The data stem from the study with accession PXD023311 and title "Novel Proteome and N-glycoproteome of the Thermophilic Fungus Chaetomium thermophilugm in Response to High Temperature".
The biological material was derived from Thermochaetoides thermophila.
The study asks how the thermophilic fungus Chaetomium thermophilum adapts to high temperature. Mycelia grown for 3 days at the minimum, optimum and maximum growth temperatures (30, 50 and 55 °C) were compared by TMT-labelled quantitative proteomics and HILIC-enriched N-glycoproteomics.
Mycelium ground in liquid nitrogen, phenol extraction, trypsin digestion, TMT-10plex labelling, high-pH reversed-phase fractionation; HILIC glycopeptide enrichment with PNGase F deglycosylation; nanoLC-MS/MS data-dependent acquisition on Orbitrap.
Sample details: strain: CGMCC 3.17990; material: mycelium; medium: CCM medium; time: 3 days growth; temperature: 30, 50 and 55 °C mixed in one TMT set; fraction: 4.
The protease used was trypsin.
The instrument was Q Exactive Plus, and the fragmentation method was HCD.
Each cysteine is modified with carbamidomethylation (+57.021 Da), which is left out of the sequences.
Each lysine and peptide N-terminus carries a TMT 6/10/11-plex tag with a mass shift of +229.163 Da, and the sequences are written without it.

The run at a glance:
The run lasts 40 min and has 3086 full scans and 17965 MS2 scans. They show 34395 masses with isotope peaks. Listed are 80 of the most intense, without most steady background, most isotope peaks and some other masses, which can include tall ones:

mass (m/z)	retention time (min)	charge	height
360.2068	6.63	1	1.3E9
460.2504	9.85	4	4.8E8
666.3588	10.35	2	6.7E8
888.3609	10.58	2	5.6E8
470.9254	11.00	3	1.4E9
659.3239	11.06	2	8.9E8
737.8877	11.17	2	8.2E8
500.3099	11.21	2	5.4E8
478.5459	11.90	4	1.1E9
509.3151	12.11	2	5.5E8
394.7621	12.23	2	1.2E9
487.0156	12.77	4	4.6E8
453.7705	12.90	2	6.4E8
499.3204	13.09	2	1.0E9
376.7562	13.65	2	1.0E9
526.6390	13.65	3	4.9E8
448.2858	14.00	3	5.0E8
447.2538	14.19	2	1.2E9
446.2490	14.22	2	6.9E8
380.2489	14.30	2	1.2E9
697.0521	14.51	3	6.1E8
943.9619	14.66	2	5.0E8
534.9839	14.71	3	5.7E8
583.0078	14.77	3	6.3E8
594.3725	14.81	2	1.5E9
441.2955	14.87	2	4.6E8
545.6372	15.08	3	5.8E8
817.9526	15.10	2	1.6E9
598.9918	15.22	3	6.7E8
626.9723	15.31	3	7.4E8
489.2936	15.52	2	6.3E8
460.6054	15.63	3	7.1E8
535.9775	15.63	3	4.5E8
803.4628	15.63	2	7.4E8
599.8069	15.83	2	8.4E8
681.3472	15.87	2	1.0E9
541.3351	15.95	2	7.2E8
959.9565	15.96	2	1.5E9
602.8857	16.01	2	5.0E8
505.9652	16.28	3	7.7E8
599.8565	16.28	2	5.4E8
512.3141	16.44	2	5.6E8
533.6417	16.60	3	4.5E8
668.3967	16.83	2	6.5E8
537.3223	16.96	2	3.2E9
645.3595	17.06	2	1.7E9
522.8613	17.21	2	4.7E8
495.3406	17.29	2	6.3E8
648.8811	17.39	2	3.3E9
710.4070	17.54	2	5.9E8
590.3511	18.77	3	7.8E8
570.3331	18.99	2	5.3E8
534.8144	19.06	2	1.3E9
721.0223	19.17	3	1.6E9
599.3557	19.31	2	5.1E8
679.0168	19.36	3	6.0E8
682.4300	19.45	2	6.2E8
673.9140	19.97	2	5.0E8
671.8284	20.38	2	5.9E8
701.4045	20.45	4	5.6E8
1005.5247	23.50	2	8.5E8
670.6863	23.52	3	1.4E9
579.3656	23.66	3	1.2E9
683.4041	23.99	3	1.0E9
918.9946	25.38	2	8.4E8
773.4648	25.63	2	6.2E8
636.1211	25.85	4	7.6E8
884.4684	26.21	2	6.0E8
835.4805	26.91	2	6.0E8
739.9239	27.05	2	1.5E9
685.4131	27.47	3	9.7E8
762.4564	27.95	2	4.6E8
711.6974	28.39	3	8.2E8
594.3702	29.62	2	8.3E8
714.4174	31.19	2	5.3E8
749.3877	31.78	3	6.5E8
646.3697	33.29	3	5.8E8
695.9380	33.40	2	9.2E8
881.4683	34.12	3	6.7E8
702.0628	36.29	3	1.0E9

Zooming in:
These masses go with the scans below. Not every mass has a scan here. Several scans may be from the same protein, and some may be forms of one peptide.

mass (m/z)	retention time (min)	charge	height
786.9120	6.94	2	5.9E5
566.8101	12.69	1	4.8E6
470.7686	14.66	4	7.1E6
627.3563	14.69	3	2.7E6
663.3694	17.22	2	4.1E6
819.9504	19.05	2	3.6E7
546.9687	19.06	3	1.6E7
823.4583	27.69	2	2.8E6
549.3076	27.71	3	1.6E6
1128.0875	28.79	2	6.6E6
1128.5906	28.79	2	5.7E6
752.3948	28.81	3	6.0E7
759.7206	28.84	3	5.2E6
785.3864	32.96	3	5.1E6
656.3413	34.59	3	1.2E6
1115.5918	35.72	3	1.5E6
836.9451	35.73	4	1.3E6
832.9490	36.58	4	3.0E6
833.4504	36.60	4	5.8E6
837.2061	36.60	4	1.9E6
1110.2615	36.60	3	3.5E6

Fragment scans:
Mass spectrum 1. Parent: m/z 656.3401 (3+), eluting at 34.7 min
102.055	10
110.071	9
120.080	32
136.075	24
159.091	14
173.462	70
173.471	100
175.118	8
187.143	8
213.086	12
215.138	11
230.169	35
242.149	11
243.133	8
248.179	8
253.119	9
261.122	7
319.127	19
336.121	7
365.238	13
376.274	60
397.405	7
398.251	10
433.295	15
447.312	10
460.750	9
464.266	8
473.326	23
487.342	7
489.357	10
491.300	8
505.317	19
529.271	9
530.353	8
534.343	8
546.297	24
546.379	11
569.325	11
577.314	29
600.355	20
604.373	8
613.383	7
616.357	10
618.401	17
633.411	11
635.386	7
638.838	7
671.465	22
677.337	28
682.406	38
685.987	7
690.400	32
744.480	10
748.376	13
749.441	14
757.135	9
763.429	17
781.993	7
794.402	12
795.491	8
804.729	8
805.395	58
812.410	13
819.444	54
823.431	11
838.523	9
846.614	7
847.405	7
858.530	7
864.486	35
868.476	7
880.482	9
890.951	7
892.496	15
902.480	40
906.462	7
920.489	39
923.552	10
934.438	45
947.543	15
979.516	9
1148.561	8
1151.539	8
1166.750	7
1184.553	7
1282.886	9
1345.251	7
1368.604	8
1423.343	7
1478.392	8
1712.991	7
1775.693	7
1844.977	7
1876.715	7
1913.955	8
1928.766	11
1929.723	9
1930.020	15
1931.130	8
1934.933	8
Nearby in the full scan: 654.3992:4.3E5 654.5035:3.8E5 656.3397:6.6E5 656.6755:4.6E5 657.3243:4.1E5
Labelled peaks: y1 +R (175.118), y5 (546.297), y6 +M (677.337), y7 +A (748.376), y8 +G (805.395), y9 +E (934.438), y11 +TL (1148.561), b3 +FAE (577.314), b4 +L (690.400), b5 +E (819.444), b6 +T (920.489), y5-NH3 (529.271), b6-H2O (902.480), a6 (892.496), immonium E (102.055), immonium F (120.080), whole tag (230.169)
Possible peptides:
* FAELETLEGAMNSLGR: 0.99
Source protein: xanthine dehydrogenase (CTHT_0001520, G0RZ31, Chaetomium thermophilum)

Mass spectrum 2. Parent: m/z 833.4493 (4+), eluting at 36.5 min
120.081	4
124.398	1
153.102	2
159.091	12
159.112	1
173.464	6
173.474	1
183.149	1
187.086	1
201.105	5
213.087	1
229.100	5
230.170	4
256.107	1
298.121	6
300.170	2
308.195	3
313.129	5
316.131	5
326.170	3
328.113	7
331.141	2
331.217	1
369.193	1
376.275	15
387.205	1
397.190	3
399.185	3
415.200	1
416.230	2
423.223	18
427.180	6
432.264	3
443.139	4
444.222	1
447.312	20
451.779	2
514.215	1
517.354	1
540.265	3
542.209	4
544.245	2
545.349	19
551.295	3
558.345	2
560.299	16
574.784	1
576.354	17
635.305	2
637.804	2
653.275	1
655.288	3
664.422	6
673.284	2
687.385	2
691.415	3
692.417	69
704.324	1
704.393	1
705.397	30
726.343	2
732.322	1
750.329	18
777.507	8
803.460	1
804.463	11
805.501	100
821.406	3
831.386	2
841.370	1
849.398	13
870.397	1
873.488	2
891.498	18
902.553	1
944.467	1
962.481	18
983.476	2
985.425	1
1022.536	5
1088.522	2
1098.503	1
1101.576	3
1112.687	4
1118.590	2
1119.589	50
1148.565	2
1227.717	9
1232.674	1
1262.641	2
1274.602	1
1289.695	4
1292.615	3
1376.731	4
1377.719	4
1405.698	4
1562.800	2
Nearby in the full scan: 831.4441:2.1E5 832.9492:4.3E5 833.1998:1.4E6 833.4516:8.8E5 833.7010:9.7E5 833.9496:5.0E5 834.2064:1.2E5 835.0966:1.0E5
Labelled peaks: y1 +K (376.275), y2 +A (447.312), y3 +E (576.354), y4 +E (705.397), y5 +V (804.463), y6 +S (891.498), y7 +M (1022.536), y8 +P (1119.589), y8++ (560.299), y9 +L (1232.674), y10 +G (1289.695), y11 +S (1376.731), y12 +W (1562.800), y21++ (1262.641), b1 +T (331.217), b2 +T (432.264), b3 +L (545.349), b4 +F (692.417), b5 +I (805.501), b6 +P (902.553), b8 +PI (1112.687), b9 +D (1227.717), y3-H2O (558.345), y4-H2O (687.385), y6-H2O (873.488), y8-H2O (1101.576), y8-H2O++ (551.295), a3 (517.354), a4 (664.422), a5 (777.507), int(PM-CO) (201.105), int(DP) (213.087), int(PM) (229.100), int(PMS-H2O) (298.121), int(IW) (300.170), int(IPP) (308.195), int(WSG-H2O) (313.129), int(PMS) (316.131), int(PID) (326.170), int(DPD) (328.113), int(WSG) (331.141), int(PMSV) (415.200), int(PPID) (423.223), int(PDDV) (427.180), int(DPDD) (443.139), int(IWSG) (444.222), int(PDDVI) (540.265), int(PMSVE) (544.245), int(PPIDPD) (635.305), int(PIDPDD) (653.275), int(PMSVEE) (673.284), int(PDDVIW) (726.343), immonium F (120.081), immonium W (159.091), whole tag (230.170)
Possible peptides:
* TTLFIPPIDPDDVIWSGLPMSVEEAK via the M+2 peak: 0.99
Source protein: Xaa-Pro aminopeptidase (CTHT_0021370, G0S3I4, Chaetomium thermophilum)

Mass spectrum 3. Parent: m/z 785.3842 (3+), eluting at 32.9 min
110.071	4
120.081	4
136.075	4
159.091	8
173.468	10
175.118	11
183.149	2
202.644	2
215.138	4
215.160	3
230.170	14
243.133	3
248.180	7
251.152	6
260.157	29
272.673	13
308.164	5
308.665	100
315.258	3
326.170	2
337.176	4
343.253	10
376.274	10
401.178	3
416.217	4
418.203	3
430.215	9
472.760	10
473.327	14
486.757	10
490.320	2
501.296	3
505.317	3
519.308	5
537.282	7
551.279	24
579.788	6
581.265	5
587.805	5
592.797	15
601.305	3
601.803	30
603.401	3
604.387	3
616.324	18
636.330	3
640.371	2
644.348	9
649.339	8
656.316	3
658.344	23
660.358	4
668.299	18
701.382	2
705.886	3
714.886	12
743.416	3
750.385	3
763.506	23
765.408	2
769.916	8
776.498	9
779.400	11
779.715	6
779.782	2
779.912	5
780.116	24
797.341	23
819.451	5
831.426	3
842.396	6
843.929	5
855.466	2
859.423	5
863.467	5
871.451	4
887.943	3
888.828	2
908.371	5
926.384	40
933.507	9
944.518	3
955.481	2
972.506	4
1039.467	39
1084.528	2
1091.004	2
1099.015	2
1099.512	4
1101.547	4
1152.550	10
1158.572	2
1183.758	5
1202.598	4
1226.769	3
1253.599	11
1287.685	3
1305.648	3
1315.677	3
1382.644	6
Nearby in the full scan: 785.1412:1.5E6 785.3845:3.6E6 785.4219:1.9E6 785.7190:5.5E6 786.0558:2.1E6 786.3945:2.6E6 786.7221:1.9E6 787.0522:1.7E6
Labelled peaks: y1 +R (175.118), y3 +NE (418.203), y4 +Y (581.265), y5 +S (668.299), y6 +E (797.341), y7 +E (926.384), y8 +L (1039.467), y9 +L (1152.550), y10 +T (1253.599), y11 +E (1382.644), b2 +RD (501.296), b2++ (251.152), b3 +N[Deamidated] (616.324), b3++ (308.665), b4++ +G (337.176), b5 +W (859.423), b5++ (430.215), b6 +I (972.506), b6++ (486.757), b7 +E (1101.547), b7++ (551.279), b8 +T (1202.598), b8++ (601.803), b9 +L (1315.677), b9++ (658.344), b10++ +L (714.886), b11++ +E (779.400), b12++ +E (843.929), y3-NH3 (401.178), y7-H2O (908.371), b4-NH3 (656.316), b5-NH3 (842.396), b6-NH3 (955.481), b7-NH3 (1084.528), b8-H2O++ (592.797), b9-H2O++ (649.339), b10-H2O++ (705.886), a5 (831.426), a6 (944.518), a9 (1287.685), precursor-NH3+++ (779.715), int(TL) (215.138), int(IE) (243.133), immonium Y (136.075), immonium W (159.091), whole tag (230.170)
Possible peptides:
* RDN[Deamidated]GWIETLLEESYNER: 0.99
Source protein: Alternative oxidase (CTHT_0031430, G0S4L5, Chaetomium thermophilum)

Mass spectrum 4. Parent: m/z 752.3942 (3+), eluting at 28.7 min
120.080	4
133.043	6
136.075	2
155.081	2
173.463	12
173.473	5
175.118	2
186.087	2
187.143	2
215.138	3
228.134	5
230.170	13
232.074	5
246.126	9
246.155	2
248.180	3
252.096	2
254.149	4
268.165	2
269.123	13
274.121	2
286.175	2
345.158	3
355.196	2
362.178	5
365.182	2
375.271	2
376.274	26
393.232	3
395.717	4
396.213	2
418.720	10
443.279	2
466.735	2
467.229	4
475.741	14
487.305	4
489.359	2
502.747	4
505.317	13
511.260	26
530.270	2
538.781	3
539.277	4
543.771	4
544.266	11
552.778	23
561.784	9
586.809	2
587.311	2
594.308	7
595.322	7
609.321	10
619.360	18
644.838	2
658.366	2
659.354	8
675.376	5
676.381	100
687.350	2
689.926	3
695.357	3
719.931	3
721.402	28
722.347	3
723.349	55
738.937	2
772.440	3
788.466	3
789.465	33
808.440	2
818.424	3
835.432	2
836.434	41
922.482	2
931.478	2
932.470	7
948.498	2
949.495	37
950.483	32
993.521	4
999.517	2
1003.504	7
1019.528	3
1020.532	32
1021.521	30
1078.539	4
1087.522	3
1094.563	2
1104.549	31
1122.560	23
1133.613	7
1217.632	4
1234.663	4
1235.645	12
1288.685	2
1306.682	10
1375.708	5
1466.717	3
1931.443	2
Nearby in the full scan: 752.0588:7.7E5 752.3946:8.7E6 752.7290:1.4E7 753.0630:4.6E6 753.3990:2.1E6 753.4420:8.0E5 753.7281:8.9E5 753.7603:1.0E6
Labelled peaks: y1 +K (376.274), y2 +E (505.317), y3 +N (619.360), y4 +G (676.381), y5 +I (789.465), y6 +C (949.495), y7 +A (1020.532), y8 +L (1133.613), y9 +T (1234.663), b1 +Y (393.232), b3 +SN (594.308), b4 +E (723.349), b5 +L (836.434), b6 +N (950.483), b7 +A (1021.521), b8 +T (1122.560), b9 +L (1235.645), b10 +A (1306.682), b11 +C (1466.717), y2-H2O (487.305), y4-H2O (658.366), y4-NH3 (659.354), y5-NH3 (772.440), y6-H2O (931.478), y6-NH3++ (466.735), y9-NH3++ (609.321), y10-NH3++ (644.838), b5-H2O (818.424), b6-H2O (932.470), b7-H2O (1003.504), b8-H2O (1104.549), b9-H2O (1217.632), a4 (695.357), a5 (808.440), a6 (922.482), a7 (993.521), a8 (1094.563), int(NA) (186.087), int(TL-CO) (187.143), int(TL) (215.138), int(LN) (228.134), int(AC) (232.074), int(CI-CO) (246.126), int(ATL-H2O) (268.165), int(CI) (274.121), int(ATL) (286.175), int(LAC) (345.158), immonium C(cam) (133.043), immonium Y (136.075), whole tag (230.170)
Possible peptides:
* YSNELNATLACIGNEK: 0.99
Source protein: Xaa-Pro aminopeptidase (CTHT_0021370, G0S3I4, Chaetomium thermophilum)

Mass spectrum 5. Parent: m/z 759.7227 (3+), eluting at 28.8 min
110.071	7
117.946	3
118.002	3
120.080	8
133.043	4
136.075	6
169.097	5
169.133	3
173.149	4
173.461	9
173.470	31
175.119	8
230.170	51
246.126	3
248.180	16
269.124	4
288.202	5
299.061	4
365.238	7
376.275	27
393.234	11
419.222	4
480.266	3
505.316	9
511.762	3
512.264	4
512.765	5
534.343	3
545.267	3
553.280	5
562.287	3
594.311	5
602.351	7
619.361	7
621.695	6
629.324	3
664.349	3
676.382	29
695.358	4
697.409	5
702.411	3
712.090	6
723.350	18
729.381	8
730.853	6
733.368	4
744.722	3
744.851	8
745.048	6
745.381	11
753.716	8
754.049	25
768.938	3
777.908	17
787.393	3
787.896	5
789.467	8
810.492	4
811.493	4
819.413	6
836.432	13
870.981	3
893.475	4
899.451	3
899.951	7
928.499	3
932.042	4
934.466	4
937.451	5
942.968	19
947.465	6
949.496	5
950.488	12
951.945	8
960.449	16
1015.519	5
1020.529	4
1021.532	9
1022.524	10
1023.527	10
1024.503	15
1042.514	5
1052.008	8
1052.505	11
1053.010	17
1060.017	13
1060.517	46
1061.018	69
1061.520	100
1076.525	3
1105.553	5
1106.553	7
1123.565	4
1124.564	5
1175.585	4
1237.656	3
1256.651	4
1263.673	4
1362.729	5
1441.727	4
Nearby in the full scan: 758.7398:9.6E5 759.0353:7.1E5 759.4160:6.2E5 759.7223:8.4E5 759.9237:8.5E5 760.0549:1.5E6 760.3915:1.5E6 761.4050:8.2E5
Labelled peaks: none made
Possible peptides: none found

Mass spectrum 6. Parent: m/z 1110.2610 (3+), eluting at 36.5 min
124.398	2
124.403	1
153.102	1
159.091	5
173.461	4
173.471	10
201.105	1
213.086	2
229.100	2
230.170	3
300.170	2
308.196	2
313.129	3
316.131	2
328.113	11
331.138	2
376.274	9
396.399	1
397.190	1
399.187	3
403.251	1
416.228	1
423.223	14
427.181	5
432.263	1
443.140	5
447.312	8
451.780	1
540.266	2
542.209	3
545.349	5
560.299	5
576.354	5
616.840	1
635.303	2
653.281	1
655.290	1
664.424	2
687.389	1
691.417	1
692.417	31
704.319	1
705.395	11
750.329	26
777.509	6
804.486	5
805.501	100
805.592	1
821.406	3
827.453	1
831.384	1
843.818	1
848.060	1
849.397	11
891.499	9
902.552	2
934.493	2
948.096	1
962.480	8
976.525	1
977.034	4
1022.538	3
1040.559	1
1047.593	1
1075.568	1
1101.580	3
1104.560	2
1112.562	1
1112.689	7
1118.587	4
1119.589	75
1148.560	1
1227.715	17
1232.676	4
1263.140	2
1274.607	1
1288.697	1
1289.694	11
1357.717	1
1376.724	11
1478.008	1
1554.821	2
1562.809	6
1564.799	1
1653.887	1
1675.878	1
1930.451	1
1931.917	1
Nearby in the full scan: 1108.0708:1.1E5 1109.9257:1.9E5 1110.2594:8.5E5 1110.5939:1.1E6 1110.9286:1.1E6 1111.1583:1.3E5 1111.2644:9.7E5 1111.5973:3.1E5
Labelled peaks: y1 +K (376.274), y2 +A (447.312), y3 +E (576.354), y4 +E (705.395), y6 +SV (891.499), y7 +M (1022.538), y8 +P (1119.589), y8++ (560.299), y9 +L (1232.676), y9++ (616.840), y10 +G (1289.694), y11 +S (1376.724), y12 +W (1562.809), y13 +I (1675.878), b2 +TT (432.263), b3 +L (545.349), b4 +F (692.417), b5 +I (805.501), b6 +P (902.552), b8 +PI (1112.689), b9 +D (1227.715), b12 +PDD (1554.821), b13 +V (1653.887), y4-H2O (687.389), y8-H2O (1101.580), a4 (664.424), a5 (777.509), int(PM-CO) (201.105), int(DP) (213.086), int(PM) (229.100), int(IW) (300.170), int(IPP) (308.196), int(WSG-H2O) (313.129), int(PMS) (316.131), int(DPD) (328.113), int(WSG) (331.138), int(PPID) (423.223), int(PDDV) (427.181), int(DPDD) (443.140), int(PDDVI) (540.266), int(PPIDPD) (635.303), immonium W (159.091), whole tag (230.170)
Possible peptides:
* TTLFIPPIDPDDVIWSGLPMSVEEAK: 0.99
Source protein: Xaa-Pro aminopeptidase (CTHT_0021370, G0S3I4, Chaetomium thermophilum)

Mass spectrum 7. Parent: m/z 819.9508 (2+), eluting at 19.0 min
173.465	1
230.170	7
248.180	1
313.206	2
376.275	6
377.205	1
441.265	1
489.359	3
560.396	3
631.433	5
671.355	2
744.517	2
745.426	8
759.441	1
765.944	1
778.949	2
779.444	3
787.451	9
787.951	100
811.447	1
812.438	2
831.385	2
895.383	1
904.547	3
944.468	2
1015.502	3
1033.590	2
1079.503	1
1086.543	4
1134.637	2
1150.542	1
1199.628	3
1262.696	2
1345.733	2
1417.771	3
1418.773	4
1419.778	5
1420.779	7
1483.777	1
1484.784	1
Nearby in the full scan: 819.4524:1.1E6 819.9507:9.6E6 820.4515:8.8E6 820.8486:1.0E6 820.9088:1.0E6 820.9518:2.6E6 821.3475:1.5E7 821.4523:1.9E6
Labelled peaks: y1 +K (376.275), y2 +L (489.359), y3 +A (560.396), y4 +A (631.433), y5 +I (744.517), y6 +C (904.547), y7 +E (1033.590), y8 +T (1134.637), y9 +Q (1262.696), b1 +M[Oxidation] (377.205), b5 (895.383), b7 +IA (1079.503), b8 +A (1150.542), b2-CH4SO (441.265), b4-CH4SO (671.355), b5-CH4SO (831.385), b6-CH4SO (944.468), b7-CH4SO (1015.502), b8-CH4SO (1086.543), b9-CH4SO (1199.628), precursor-CH4SO++ (787.951), whole tag (230.170)
Possible peptides:
* M[Oxidation]QTECIAALK: 0.99
Source protein: Xaa-Pro aminopeptidase (CTHT_0021370, G0S3I4, Chaetomium thermophilum)

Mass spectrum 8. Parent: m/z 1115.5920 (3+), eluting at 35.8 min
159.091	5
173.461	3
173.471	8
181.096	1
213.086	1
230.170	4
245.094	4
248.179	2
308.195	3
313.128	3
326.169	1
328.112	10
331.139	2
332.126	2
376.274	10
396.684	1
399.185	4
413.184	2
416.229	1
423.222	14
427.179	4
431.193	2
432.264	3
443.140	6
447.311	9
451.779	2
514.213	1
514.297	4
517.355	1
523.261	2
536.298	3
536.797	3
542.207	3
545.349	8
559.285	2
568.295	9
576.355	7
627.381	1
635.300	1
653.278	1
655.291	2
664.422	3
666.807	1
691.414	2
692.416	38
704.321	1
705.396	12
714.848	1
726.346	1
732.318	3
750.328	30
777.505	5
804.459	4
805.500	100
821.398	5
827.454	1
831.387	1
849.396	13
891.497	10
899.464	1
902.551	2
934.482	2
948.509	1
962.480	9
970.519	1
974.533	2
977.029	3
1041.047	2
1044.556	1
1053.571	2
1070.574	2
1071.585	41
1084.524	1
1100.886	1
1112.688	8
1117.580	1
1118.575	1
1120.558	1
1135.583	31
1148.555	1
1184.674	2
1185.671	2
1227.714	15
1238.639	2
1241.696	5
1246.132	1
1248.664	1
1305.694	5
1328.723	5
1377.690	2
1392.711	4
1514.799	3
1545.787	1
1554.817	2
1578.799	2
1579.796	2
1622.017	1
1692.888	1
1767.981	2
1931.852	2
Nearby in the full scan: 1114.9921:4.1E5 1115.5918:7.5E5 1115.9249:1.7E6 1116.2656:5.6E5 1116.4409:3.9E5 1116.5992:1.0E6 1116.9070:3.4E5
Compared with scan 6, the neutral mass is about 15.99 Da heavier. Shared peaks include that scan's b8, b9, b12, y1, y2, y3, y4 and y6. Moved by the same mass, divided by the ion's charge: scan 6's y8 to 1135.583, y8++ to 568.295, y9 to 1248.664, y10 to 1305.694, y11 to 1392.711.
Labelled peaks: y1 +K (376.274), y2 +A (447.311), y3 +E (576.355), y4 +E (705.396), y5 +V (804.459), y6 +S (891.497), y8 +PM[Oxidation] (1135.583), y8++ (568.295), y9 +L (1248.664), y10 +G (1305.694), y11 +S (1392.711), y12 +W (1578.799), b2 +TT (432.264), b3 +L (545.349), b4 +F (692.416), b5 +I (805.500), b6 +P (902.551), b8 +PI (1112.688), b9 +D (1227.714), b12 +PDD (1554.817), y7-CH4SO (974.533), y8-CH4SO (1071.585), y8-H2O (1117.580), y8-CH4SO++ (536.298), y8-H2O++ (559.285), y9-CH4SO (1184.674), y10-CH4SO (1241.696), y11-CH4SO (1328.723), y12-CH4SO (1514.799), a3 (517.355), a4 (664.422), a5 (777.505), int(DP) (213.086), int(PM[Oxidation]) (245.094), int(IPP) (308.195), int(WSG-H2O) (313.128), int(PID) (326.169), int(DPD) (328.112), int(WSG) (331.139), int(PM[Oxidation]S) (332.126), int(PPID) (423.222), int(PDDV) (427.179), int(PM[Oxidation]SV) (431.193), int(DPDD) (443.140), int(PPIDPD) (635.300), int(PIDPDD) (653.278), int(PDDVIW) (726.346), immonium W (159.091), whole tag (230.170), y8-CH4SO++ 13C (536.797), y8-H2O 13C (1118.575), y9-CH4SO 13C (1185.671), y12 13C (1579.796)
Possible peptides:
* TTLFIPPIDPDDVIWSGLPM[Oxidation]SVEEAK: 0.99
Source protein: Xaa-Pro aminopeptidase (CTHT_0021370, G0S3I4, Chaetomium thermophilum)

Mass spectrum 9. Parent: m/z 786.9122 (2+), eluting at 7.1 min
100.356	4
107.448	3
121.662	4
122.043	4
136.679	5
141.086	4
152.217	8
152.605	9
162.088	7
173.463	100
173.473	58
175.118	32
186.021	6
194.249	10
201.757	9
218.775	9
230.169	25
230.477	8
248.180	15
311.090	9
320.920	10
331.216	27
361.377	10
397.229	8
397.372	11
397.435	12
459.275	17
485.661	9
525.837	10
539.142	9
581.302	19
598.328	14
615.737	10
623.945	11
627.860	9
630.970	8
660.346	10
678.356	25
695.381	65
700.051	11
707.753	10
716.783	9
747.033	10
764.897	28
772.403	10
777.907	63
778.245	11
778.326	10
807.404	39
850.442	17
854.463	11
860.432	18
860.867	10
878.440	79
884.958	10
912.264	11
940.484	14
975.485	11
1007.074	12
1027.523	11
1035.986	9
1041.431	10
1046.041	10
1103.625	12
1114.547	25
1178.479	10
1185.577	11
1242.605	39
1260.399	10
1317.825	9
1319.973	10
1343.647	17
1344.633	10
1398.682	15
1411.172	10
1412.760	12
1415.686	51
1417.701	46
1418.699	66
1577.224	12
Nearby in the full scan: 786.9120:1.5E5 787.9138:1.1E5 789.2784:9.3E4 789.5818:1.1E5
Labelled peaks: y1 +R (175.118), y6 (598.328), y7 +P (695.381), y10 +SSA (940.484), y11 +S (1027.523), y12 +S (1114.547), y13 +A (1185.577), y14 +G (1242.605), b1 +T (331.216), b3 +GA (459.275), b7 (807.404), b8 +A (878.440), b9 +P (975.485), b14 (1398.682), y6-NH3 (581.302), y7-NH3 (678.356), b8-H2O (860.432), a8 (850.442), precursor-H2O++ (777.907), whole tag (230.169)
Possible peptides:
* TGASSSSAPPPGTAR: 0.99
Source protein: Splicing factor Cactin (CTHT_0074270, G0SI28, Chaetomium thermophilum)

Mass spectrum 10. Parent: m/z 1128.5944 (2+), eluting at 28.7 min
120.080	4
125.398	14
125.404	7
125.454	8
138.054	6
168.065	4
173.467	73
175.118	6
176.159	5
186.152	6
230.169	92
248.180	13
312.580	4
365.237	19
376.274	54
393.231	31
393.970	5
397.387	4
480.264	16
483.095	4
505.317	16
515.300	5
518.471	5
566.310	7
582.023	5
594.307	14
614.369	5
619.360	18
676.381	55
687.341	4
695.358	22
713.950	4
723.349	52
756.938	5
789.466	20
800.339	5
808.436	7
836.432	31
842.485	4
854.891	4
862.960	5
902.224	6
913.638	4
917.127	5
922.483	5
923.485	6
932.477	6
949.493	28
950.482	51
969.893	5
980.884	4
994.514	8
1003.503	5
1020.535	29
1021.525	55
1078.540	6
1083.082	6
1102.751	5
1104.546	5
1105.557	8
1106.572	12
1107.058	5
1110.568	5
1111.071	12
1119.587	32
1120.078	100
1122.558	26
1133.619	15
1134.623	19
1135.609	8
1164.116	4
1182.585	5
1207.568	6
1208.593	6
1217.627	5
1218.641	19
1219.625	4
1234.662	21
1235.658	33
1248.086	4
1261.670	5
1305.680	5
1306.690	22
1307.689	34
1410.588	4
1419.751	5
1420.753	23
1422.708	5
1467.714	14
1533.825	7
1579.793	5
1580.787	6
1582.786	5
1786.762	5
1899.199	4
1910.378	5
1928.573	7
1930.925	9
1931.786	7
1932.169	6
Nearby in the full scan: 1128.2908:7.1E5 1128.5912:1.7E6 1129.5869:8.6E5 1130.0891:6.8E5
Labelled peaks: y1 +K (376.274), y2 +E (505.317), y3 +N (619.360), y4 +G (676.381), y5 +I (789.466), y6 +C (949.493), y7 +A (1020.535), y8 +L (1133.619), y9 +T (1234.662), y11 +NA (1419.751), b1 +Y (393.231), b2 +S (480.264), b3 +N (594.307), b4 +E (723.349), b5 +L (836.432), b6 +N (950.482), b8 +AT (1122.558), b9 +L (1235.658), b10 +A (1306.690), b12 +CI (1579.793), b7-H2O (1003.503), b8-H2O (1104.546), b9-H2O (1217.627), a1 (365.237), a3 (566.310), a4 (695.358), a5 (808.436), a6 (922.483), precursor-NH3++ (1119.587), whole tag (230.169), a6 13C (923.485), b8-H2O 13C (1105.557), y8 13C (1134.623), b9-H2O 13C (1218.641), b10 13C (1307.689), y11 13C (1420.753), b12 13C (1580.787)
Possible peptides:
* YSNELNATLACIGNEK via the M+1 peak: 0.99
Source protein: Xaa-Pro aminopeptidase (CTHT_0021370, G0S3I4, Chaetomium thermophilum)

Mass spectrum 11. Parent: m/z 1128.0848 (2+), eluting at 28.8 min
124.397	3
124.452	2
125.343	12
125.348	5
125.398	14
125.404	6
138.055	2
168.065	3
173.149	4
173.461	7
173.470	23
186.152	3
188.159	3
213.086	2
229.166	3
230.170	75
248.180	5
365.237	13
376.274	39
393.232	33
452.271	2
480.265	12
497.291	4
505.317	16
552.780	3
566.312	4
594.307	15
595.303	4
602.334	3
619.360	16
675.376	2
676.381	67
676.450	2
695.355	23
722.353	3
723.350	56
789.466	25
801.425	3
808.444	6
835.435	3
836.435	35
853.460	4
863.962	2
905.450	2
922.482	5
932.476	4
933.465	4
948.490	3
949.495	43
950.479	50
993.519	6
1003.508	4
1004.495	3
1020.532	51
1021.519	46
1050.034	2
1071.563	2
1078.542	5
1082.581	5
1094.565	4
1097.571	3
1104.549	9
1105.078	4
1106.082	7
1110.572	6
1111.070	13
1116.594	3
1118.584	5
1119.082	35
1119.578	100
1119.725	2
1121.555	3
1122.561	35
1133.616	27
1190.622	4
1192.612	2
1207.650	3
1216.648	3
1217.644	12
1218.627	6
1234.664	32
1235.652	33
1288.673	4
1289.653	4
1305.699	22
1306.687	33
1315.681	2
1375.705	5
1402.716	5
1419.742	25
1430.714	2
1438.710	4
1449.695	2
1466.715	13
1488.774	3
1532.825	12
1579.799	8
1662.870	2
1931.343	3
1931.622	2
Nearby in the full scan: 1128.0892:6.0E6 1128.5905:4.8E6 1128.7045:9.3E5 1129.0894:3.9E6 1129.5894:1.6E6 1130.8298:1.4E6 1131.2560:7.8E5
The same neutral mass as scan 4, in a different charge state and at about the same time. Shared peaks include scan 4's y2, y3, y4, y5, y6, y7, y8 and y9.
Labelled peaks: y1 +K (376.274), y2 +E (505.317), y3 +N (619.360), y4 +G (676.381), y5 +I (789.466), y6 +C (949.495), y7 +A (1020.532), y8 +L (1133.616), y9 +T (1234.664), y10 +A (1305.699), y11 +N (1419.742), y12 +L (1532.825), b1 +Y (393.232), b2 +S (480.265), b3 +N (594.307), b4 +E (723.350), b5 +L (836.435), b6 +N (950.479), b7 +A (1021.519), b8 +T (1122.561), b9 +L (1235.652), b10 +A (1306.687), b11 +C (1466.715), b12 +I (1579.799), y3-NH3 (602.334), y8-NH3 (1116.594), y9-H2O (1216.648), y11-NH3 (1402.716), b7-H2O (1003.508), b7-NH3 (1004.495), b8-H2O (1104.549), b9-H2O (1217.644), b9-NH3 (1218.627), b10-H2O (1288.673), b10-NH3 (1289.653), b11-NH3 (1449.695), a1 (365.237), a2 (452.271), a3 (566.312), a4 (695.355), a5 (808.444), a6 (922.482), a7 (993.519), a8 (1094.565), a9 (1207.650), a11 (1438.710), precursor-H2O++ (1119.082), precursor-NH3++ (1119.578), whole tag (230.170)
Possible peptides:
* YSNELNATLACIGNEK: 0.99
Source protein: Xaa-Pro aminopeptidase (CTHT_0021370, G0S3I4, Chaetomium thermophilum)

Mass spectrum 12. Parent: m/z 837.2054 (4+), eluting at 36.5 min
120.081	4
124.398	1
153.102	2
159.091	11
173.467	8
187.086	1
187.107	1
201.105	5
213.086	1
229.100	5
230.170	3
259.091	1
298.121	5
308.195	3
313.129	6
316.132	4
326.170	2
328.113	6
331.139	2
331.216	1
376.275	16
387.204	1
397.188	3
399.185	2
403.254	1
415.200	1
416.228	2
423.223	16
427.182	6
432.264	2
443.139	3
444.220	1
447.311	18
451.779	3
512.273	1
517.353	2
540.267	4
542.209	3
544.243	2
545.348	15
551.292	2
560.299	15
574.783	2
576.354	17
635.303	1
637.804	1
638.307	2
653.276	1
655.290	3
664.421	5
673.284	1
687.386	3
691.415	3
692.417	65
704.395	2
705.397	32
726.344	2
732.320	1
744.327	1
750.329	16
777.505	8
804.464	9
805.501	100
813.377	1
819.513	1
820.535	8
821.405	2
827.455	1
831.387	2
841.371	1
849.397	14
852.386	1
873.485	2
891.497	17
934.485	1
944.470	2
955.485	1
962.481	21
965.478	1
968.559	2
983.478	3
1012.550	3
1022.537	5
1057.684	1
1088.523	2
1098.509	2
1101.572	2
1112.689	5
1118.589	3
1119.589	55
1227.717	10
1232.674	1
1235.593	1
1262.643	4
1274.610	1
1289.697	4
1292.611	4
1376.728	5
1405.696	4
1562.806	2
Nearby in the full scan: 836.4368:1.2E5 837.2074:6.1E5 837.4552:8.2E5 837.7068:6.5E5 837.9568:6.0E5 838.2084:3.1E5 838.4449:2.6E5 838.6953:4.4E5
Labelled peaks: y1 +K (376.275), y2 +A (447.311), y3 +E (576.354), y4 +E (705.397), y5 +V (804.464), y6 +S (891.497), y7 +M (1022.537), y8 +P (1119.589), y8++ (560.299), y9 +L (1232.674), y10 +G (1289.697), y11 +S (1376.728), b1 +T (331.216), b2 +T (432.264), b3 +L (545.348), b4 +F (692.417), b5 +I (805.501), b8 +PPI (1112.689), b9 +D (1227.717), y4-H2O (687.386), y6-H2O (873.485), y8-H2O (1101.572), y8-H2O++ (551.292), a3 (517.353), a4 (664.421), a5 (777.505), int(SV) (187.107), int(PM-CO) (201.105), int(DP) (213.086), int(PM) (229.100), int(EE) (259.091), int(PMS-H2O) (298.121), int(IPP) (308.195), int(PMS) (316.132), int(PID) (326.170), int(DPD) (328.113), int(PMSV) (415.200), int(PPID) (423.223), int(PDDV) (427.182), int(DPDD) (443.139), int(PDDVI) (540.267), int(PMSVE) (544.243), int(PPIDPD) (635.303), int(PIDPDD) (653.276), int(PMSVEE) (673.284), immonium F (120.081), immonium W (159.091), whole tag (230.170)
Possible peptides:
* TTLFIPPIDPDDVIW[Oxidation]SGLPMSVEEAK via the M+1 peak: 0.75
* TTLFIPPIDP[Oxidation]DDVIWSGLPMSVEEAK via the M+1 peak: 0.15
The site of the modification is ambiguous.
Source protein: Xaa-Pro aminopeptidase (CTHT_0021370, G0S3I4, Chaetomium thermophilum)

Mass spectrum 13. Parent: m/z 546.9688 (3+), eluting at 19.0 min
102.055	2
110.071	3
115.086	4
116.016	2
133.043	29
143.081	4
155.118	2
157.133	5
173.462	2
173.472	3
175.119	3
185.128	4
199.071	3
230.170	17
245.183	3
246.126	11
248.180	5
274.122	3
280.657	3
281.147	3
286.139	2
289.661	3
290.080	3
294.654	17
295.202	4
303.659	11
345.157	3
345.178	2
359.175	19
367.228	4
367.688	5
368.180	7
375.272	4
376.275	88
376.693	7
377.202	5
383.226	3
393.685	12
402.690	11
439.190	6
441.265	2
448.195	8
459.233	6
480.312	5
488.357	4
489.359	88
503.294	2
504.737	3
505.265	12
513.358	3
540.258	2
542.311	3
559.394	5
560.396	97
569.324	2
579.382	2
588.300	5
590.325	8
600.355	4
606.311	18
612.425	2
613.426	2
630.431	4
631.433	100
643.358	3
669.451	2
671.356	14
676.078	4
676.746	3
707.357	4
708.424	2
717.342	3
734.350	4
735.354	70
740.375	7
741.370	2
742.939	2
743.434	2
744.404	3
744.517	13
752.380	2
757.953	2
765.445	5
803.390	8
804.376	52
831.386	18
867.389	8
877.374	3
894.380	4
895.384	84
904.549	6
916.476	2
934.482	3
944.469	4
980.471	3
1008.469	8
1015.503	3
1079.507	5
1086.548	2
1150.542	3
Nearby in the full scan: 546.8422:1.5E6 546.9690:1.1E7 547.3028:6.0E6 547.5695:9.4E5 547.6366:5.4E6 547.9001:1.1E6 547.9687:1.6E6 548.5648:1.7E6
The same neutral mass as scan 7, at another charge and at about the same time. Recurring here: scan 7's b7, b8, y1, y2, y3, y4, y5 and y6.
Labelled peaks: y1 +K (376.275), y2 +L (489.359), y2++ (245.183), y3 +A (560.396), y4 +A (631.433), y5 +I (744.517), y6 +C (904.549), b1 +M[Oxidation] (377.202), b2 +Q (505.265), b3 +T (606.311), b4 +E (735.354), b5 +C (895.384), b6 +I (1008.469), b7 +A (1079.507), b8 +A (1150.542), y4-H2O (613.426), b2-CH4SO (441.265), b3-CH4SO (542.311), b3-H2O (588.300), b4-CH4SO (671.356), b4-H2O (717.342), b5-CH4SO (831.386), b5-H2O (877.374), b6-CH4SO (944.469), b7-CH4SO (1015.503), b8-CH4SO (1086.548), a4 (707.357), a5 (867.389), a6 (980.471), int(AA-CO) (115.086), int(AA) (143.081), int(IA-CO) (157.133), int(IA) (185.128), int(CI-CO) (246.126), int(CI) (274.122), int(EC) (290.080), int(CIA) (345.157), immonium E (102.055), immonium C(cam) (133.043), whole tag (230.170)
Possible peptides:
* M[Oxidation]QTECIAALK: 0.99
Source protein: Xaa-Pro aminopeptidase (CTHT_0021370, G0S3I4, Chaetomium thermophilum)

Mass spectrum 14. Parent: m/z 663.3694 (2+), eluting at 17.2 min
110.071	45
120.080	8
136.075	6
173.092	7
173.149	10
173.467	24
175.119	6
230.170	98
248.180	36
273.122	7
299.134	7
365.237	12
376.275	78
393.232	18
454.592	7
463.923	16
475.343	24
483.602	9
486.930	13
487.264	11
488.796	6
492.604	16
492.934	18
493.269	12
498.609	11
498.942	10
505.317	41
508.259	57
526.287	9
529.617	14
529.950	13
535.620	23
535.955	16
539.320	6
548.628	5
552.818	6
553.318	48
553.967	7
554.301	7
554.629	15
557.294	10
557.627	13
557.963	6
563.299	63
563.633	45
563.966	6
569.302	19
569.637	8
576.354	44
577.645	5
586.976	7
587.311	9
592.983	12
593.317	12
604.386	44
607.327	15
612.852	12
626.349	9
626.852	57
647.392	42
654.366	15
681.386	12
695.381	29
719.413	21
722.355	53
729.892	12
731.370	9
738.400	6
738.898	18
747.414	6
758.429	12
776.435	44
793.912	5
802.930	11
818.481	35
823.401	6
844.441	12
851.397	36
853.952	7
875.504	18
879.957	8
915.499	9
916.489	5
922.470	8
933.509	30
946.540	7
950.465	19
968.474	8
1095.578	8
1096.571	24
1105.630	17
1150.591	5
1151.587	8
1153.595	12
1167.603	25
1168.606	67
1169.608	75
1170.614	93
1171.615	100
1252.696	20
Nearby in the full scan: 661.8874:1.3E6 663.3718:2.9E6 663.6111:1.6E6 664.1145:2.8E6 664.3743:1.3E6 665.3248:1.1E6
Labelled peaks: y1 +K (376.275), y2 +V (475.343), y3 +E (604.386), y4 +D (719.413), y5 +V (818.481), y6 +D (933.509), b1 +Y (393.232), b2 +D (508.259), b3 +V (607.327), b4 +D (722.355), b5 +E (851.397), b6 +V (950.465), y6-H2O (915.499), y6-NH3 (916.489), a1 (365.237), a5 (823.401), a6 (922.470), precursor-H2O++ (654.366), immonium Y (136.075), whole tag (230.170)
Possible peptides:
* YDVDEVK: 0.99
Source protein: Xaa-Pro aminopeptidase (CTHT_0021370, G0S3I4, Chaetomium thermophilum)

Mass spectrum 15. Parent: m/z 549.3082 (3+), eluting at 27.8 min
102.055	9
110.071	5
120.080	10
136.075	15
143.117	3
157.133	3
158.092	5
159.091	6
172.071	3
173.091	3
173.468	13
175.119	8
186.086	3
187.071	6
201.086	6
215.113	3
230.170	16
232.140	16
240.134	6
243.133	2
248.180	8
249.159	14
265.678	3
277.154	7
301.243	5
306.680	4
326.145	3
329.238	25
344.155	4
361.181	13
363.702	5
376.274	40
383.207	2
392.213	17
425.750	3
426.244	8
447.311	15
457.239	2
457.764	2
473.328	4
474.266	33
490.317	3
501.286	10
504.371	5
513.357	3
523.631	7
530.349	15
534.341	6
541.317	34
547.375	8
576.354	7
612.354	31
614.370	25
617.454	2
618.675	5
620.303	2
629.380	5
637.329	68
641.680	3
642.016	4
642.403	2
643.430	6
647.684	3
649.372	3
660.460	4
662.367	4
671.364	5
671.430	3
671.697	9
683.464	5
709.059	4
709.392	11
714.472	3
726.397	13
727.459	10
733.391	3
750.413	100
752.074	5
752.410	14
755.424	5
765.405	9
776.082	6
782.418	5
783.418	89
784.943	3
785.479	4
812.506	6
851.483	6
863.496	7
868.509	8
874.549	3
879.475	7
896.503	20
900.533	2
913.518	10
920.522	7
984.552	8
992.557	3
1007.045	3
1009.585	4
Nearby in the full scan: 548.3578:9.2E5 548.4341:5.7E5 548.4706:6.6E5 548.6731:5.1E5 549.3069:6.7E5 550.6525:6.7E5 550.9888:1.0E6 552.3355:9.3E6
Labelled peaks: y1 +R (175.119), y2 +G (232.140), y3 +E (361.181), y4 +L (474.266), y5 +Y (637.329), y6 +L (750.413), y7 +I (863.496), y8 +G (920.522), b1 +V (329.238), b3 +PD (541.317), b4 +A (612.354), b5 +N (726.397), b6 +G (783.418), b7 +I (896.503), b8 +L (1009.585), y1-NH3 (158.092), y2-NH3 (215.113), y3-NH3 (344.155), y4-NH3 (457.239), y5-NH3 (620.303), y6-NH3 (733.391), b6-H2O (765.405), b7-NH3 (879.475), b8-NH3 (992.557), a1 (301.243), a6 (755.424), a7 (868.509), int(NG) (172.071), int(AN) (186.086), int(DA) (187.071), int(LE) (243.133), int(LY-CO) (249.159), int(LY) (277.154), immonium E (102.055), immonium Y (136.075), whole tag (230.170)
Possible peptides:
* VPDANGILYLEGR: 0.99
Source protein: Xaa-Pro aminopeptidase (CTHT_0021370, G0S3I4, Chaetomium thermophilum)

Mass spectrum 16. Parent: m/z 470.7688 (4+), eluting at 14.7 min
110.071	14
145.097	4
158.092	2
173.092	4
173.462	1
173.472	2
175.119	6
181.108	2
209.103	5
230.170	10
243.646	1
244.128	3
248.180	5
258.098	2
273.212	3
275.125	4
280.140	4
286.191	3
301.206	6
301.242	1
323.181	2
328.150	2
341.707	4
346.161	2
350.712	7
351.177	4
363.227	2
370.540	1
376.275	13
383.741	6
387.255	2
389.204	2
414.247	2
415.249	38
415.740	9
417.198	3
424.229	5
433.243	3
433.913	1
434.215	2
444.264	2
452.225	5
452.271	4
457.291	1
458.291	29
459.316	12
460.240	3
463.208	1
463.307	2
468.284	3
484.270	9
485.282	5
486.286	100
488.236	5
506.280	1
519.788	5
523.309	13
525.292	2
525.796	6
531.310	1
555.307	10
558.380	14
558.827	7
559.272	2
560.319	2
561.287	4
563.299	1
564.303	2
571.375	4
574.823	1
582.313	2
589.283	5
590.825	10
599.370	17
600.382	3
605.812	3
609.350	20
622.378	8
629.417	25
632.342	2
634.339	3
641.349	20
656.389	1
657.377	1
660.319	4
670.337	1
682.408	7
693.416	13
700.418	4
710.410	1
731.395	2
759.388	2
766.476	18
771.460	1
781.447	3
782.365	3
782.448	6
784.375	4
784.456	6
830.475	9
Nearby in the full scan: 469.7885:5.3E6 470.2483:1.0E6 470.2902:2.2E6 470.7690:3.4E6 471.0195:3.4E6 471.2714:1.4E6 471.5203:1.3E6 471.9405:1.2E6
Labelled peaks: y1 +K (376.275), y2 +M[Oxidation] (523.309), y3 +V (622.378), y4 +A (693.416), y5 +H (830.475), y5++ (415.740), y6++ +H (484.270), y6+++ (323.181), y7++ +A (519.788), y8++ +A (555.307), y8+++ (370.540), y9++ +A (590.825), y10++ +T (641.349), b1 +A (301.206), b2 +N (415.249), b3 +A (486.286), b4 +I (599.370), b5 +T (700.418), b6 +A (771.460), b9++ +AAH (525.796), y2-NH3 (506.280), y3-CH4SO (558.380), y4-CH4SO (629.417), y5-CH4SO (766.476), y5-CH4SO++ (383.741), y6-CH4SO++ (452.271), y9-CH4SO++ (558.827), y9-NH3++ (582.313), y10-CH4SO++ (609.350), y10-H2O++ (632.342), b5-H2O (682.408), a1 (273.212), a2 (387.255), a3 (458.291), a4 (571.375), int(TA-CO) (145.097), int(TA) (173.092), int(AH-CO) (181.108), int(AH) (209.103), int(TAA) (244.128), int(HH) (275.125), int(AAH) (280.140), int(AHH) (346.161), int(AAAH) (351.177), int(AAHH) (417.198), immonium H (110.071), whole tag (230.170)
Possible peptides:
* ANAITAAAHHAVM[Oxidation]K: 0.99
Source protein: Xaa-Pro aminopeptidase (CTHT_0021370, G0S3I4, Chaetomium thermophilum)

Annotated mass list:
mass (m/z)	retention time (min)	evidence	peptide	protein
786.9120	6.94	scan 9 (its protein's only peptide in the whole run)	TGASSSSAPPPGTAR	Splicing factor Cactin (G0SI28) (rests on one peptide)
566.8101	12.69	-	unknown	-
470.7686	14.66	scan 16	ANAITAAAHHAVM[Oxidation]K	Xaa-Pro aminopeptidase (G0S3I4)
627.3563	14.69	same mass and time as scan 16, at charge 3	ANAITAAAHHAVM[Oxidation]K	Xaa-Pro aminopeptidase (G0S3I4)
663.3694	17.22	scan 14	YDVDEVK	Xaa-Pro aminopeptidase (G0S3I4)
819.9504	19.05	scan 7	M[Oxidation]QTECIAALK	Xaa-Pro aminopeptidase (G0S3I4)
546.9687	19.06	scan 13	M[Oxidation]QTECIAALK	Xaa-Pro aminopeptidase (G0S3I4)
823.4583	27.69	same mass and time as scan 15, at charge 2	VPDANGILYLEGR	Xaa-Pro aminopeptidase (G0S3I4)
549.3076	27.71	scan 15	VPDANGILYLEGR	Xaa-Pro aminopeptidase (G0S3I4)
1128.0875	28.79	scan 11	YSNELNATLACIGNEK	Xaa-Pro aminopeptidase (G0S3I4)
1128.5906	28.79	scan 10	YSNELNATLACIGNEK via the M+1 peak	Xaa-Pro aminopeptidase (G0S3I4)
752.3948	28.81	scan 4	YSNELNATLACIGNEK	Xaa-Pro aminopeptidase (G0S3I4)
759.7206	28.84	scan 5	unknown	-
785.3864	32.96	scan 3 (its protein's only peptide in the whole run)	RDN[Deamidated]GWIETLLEESYNER	Alternative oxidase (G0S4L5) (rests on one peptide)
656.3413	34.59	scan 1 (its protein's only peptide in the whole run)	FAELETLEGAMNSLGR	xanthine dehydrogenase (G0RZ31) (rests on one peptide)
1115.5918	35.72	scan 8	TTLFIPPIDPDDVIWSGLPM[Oxidation]SVEEAK	Xaa-Pro aminopeptidase (G0S3I4)
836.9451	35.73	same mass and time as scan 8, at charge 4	TTLFIPPIDPDDVIWSGLPM[Oxidation]SVEEAK	Xaa-Pro aminopeptidase (G0S3I4)
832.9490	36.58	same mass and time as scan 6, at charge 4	TTLFIPPIDPDDVIWSGLPMSVEEAK	Xaa-Pro aminopeptidase (G0S3I4)
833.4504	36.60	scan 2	TTLFIPPIDPDDVIWSGLPMSVEEAK via the M+2 peak	Xaa-Pro aminopeptidase (G0S3I4)
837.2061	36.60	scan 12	TTLFIPPIDPDDVIW[Oxidation]SGLPMSVEEAK via the M+1 peak (site uncertain)	Xaa-Pro aminopeptidase (G0S3I4)
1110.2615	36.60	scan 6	TTLFIPPIDPDDVIWSGLPMSVEEAK	Xaa-Pro aminopeptidase (G0S3I4)

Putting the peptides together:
- Scans 2, 4, 6, 7, 8, 10, 11, 12, 13, 14, 15 and 16: 6 peptides of Xaa-Pro aminopeptidase (CTHT_0021370, G0S3I4, Chaetomium thermophilum). These scans cover residues 30-42, 84-109, 112-134, 189-202 and 298-307 of its 466 residues.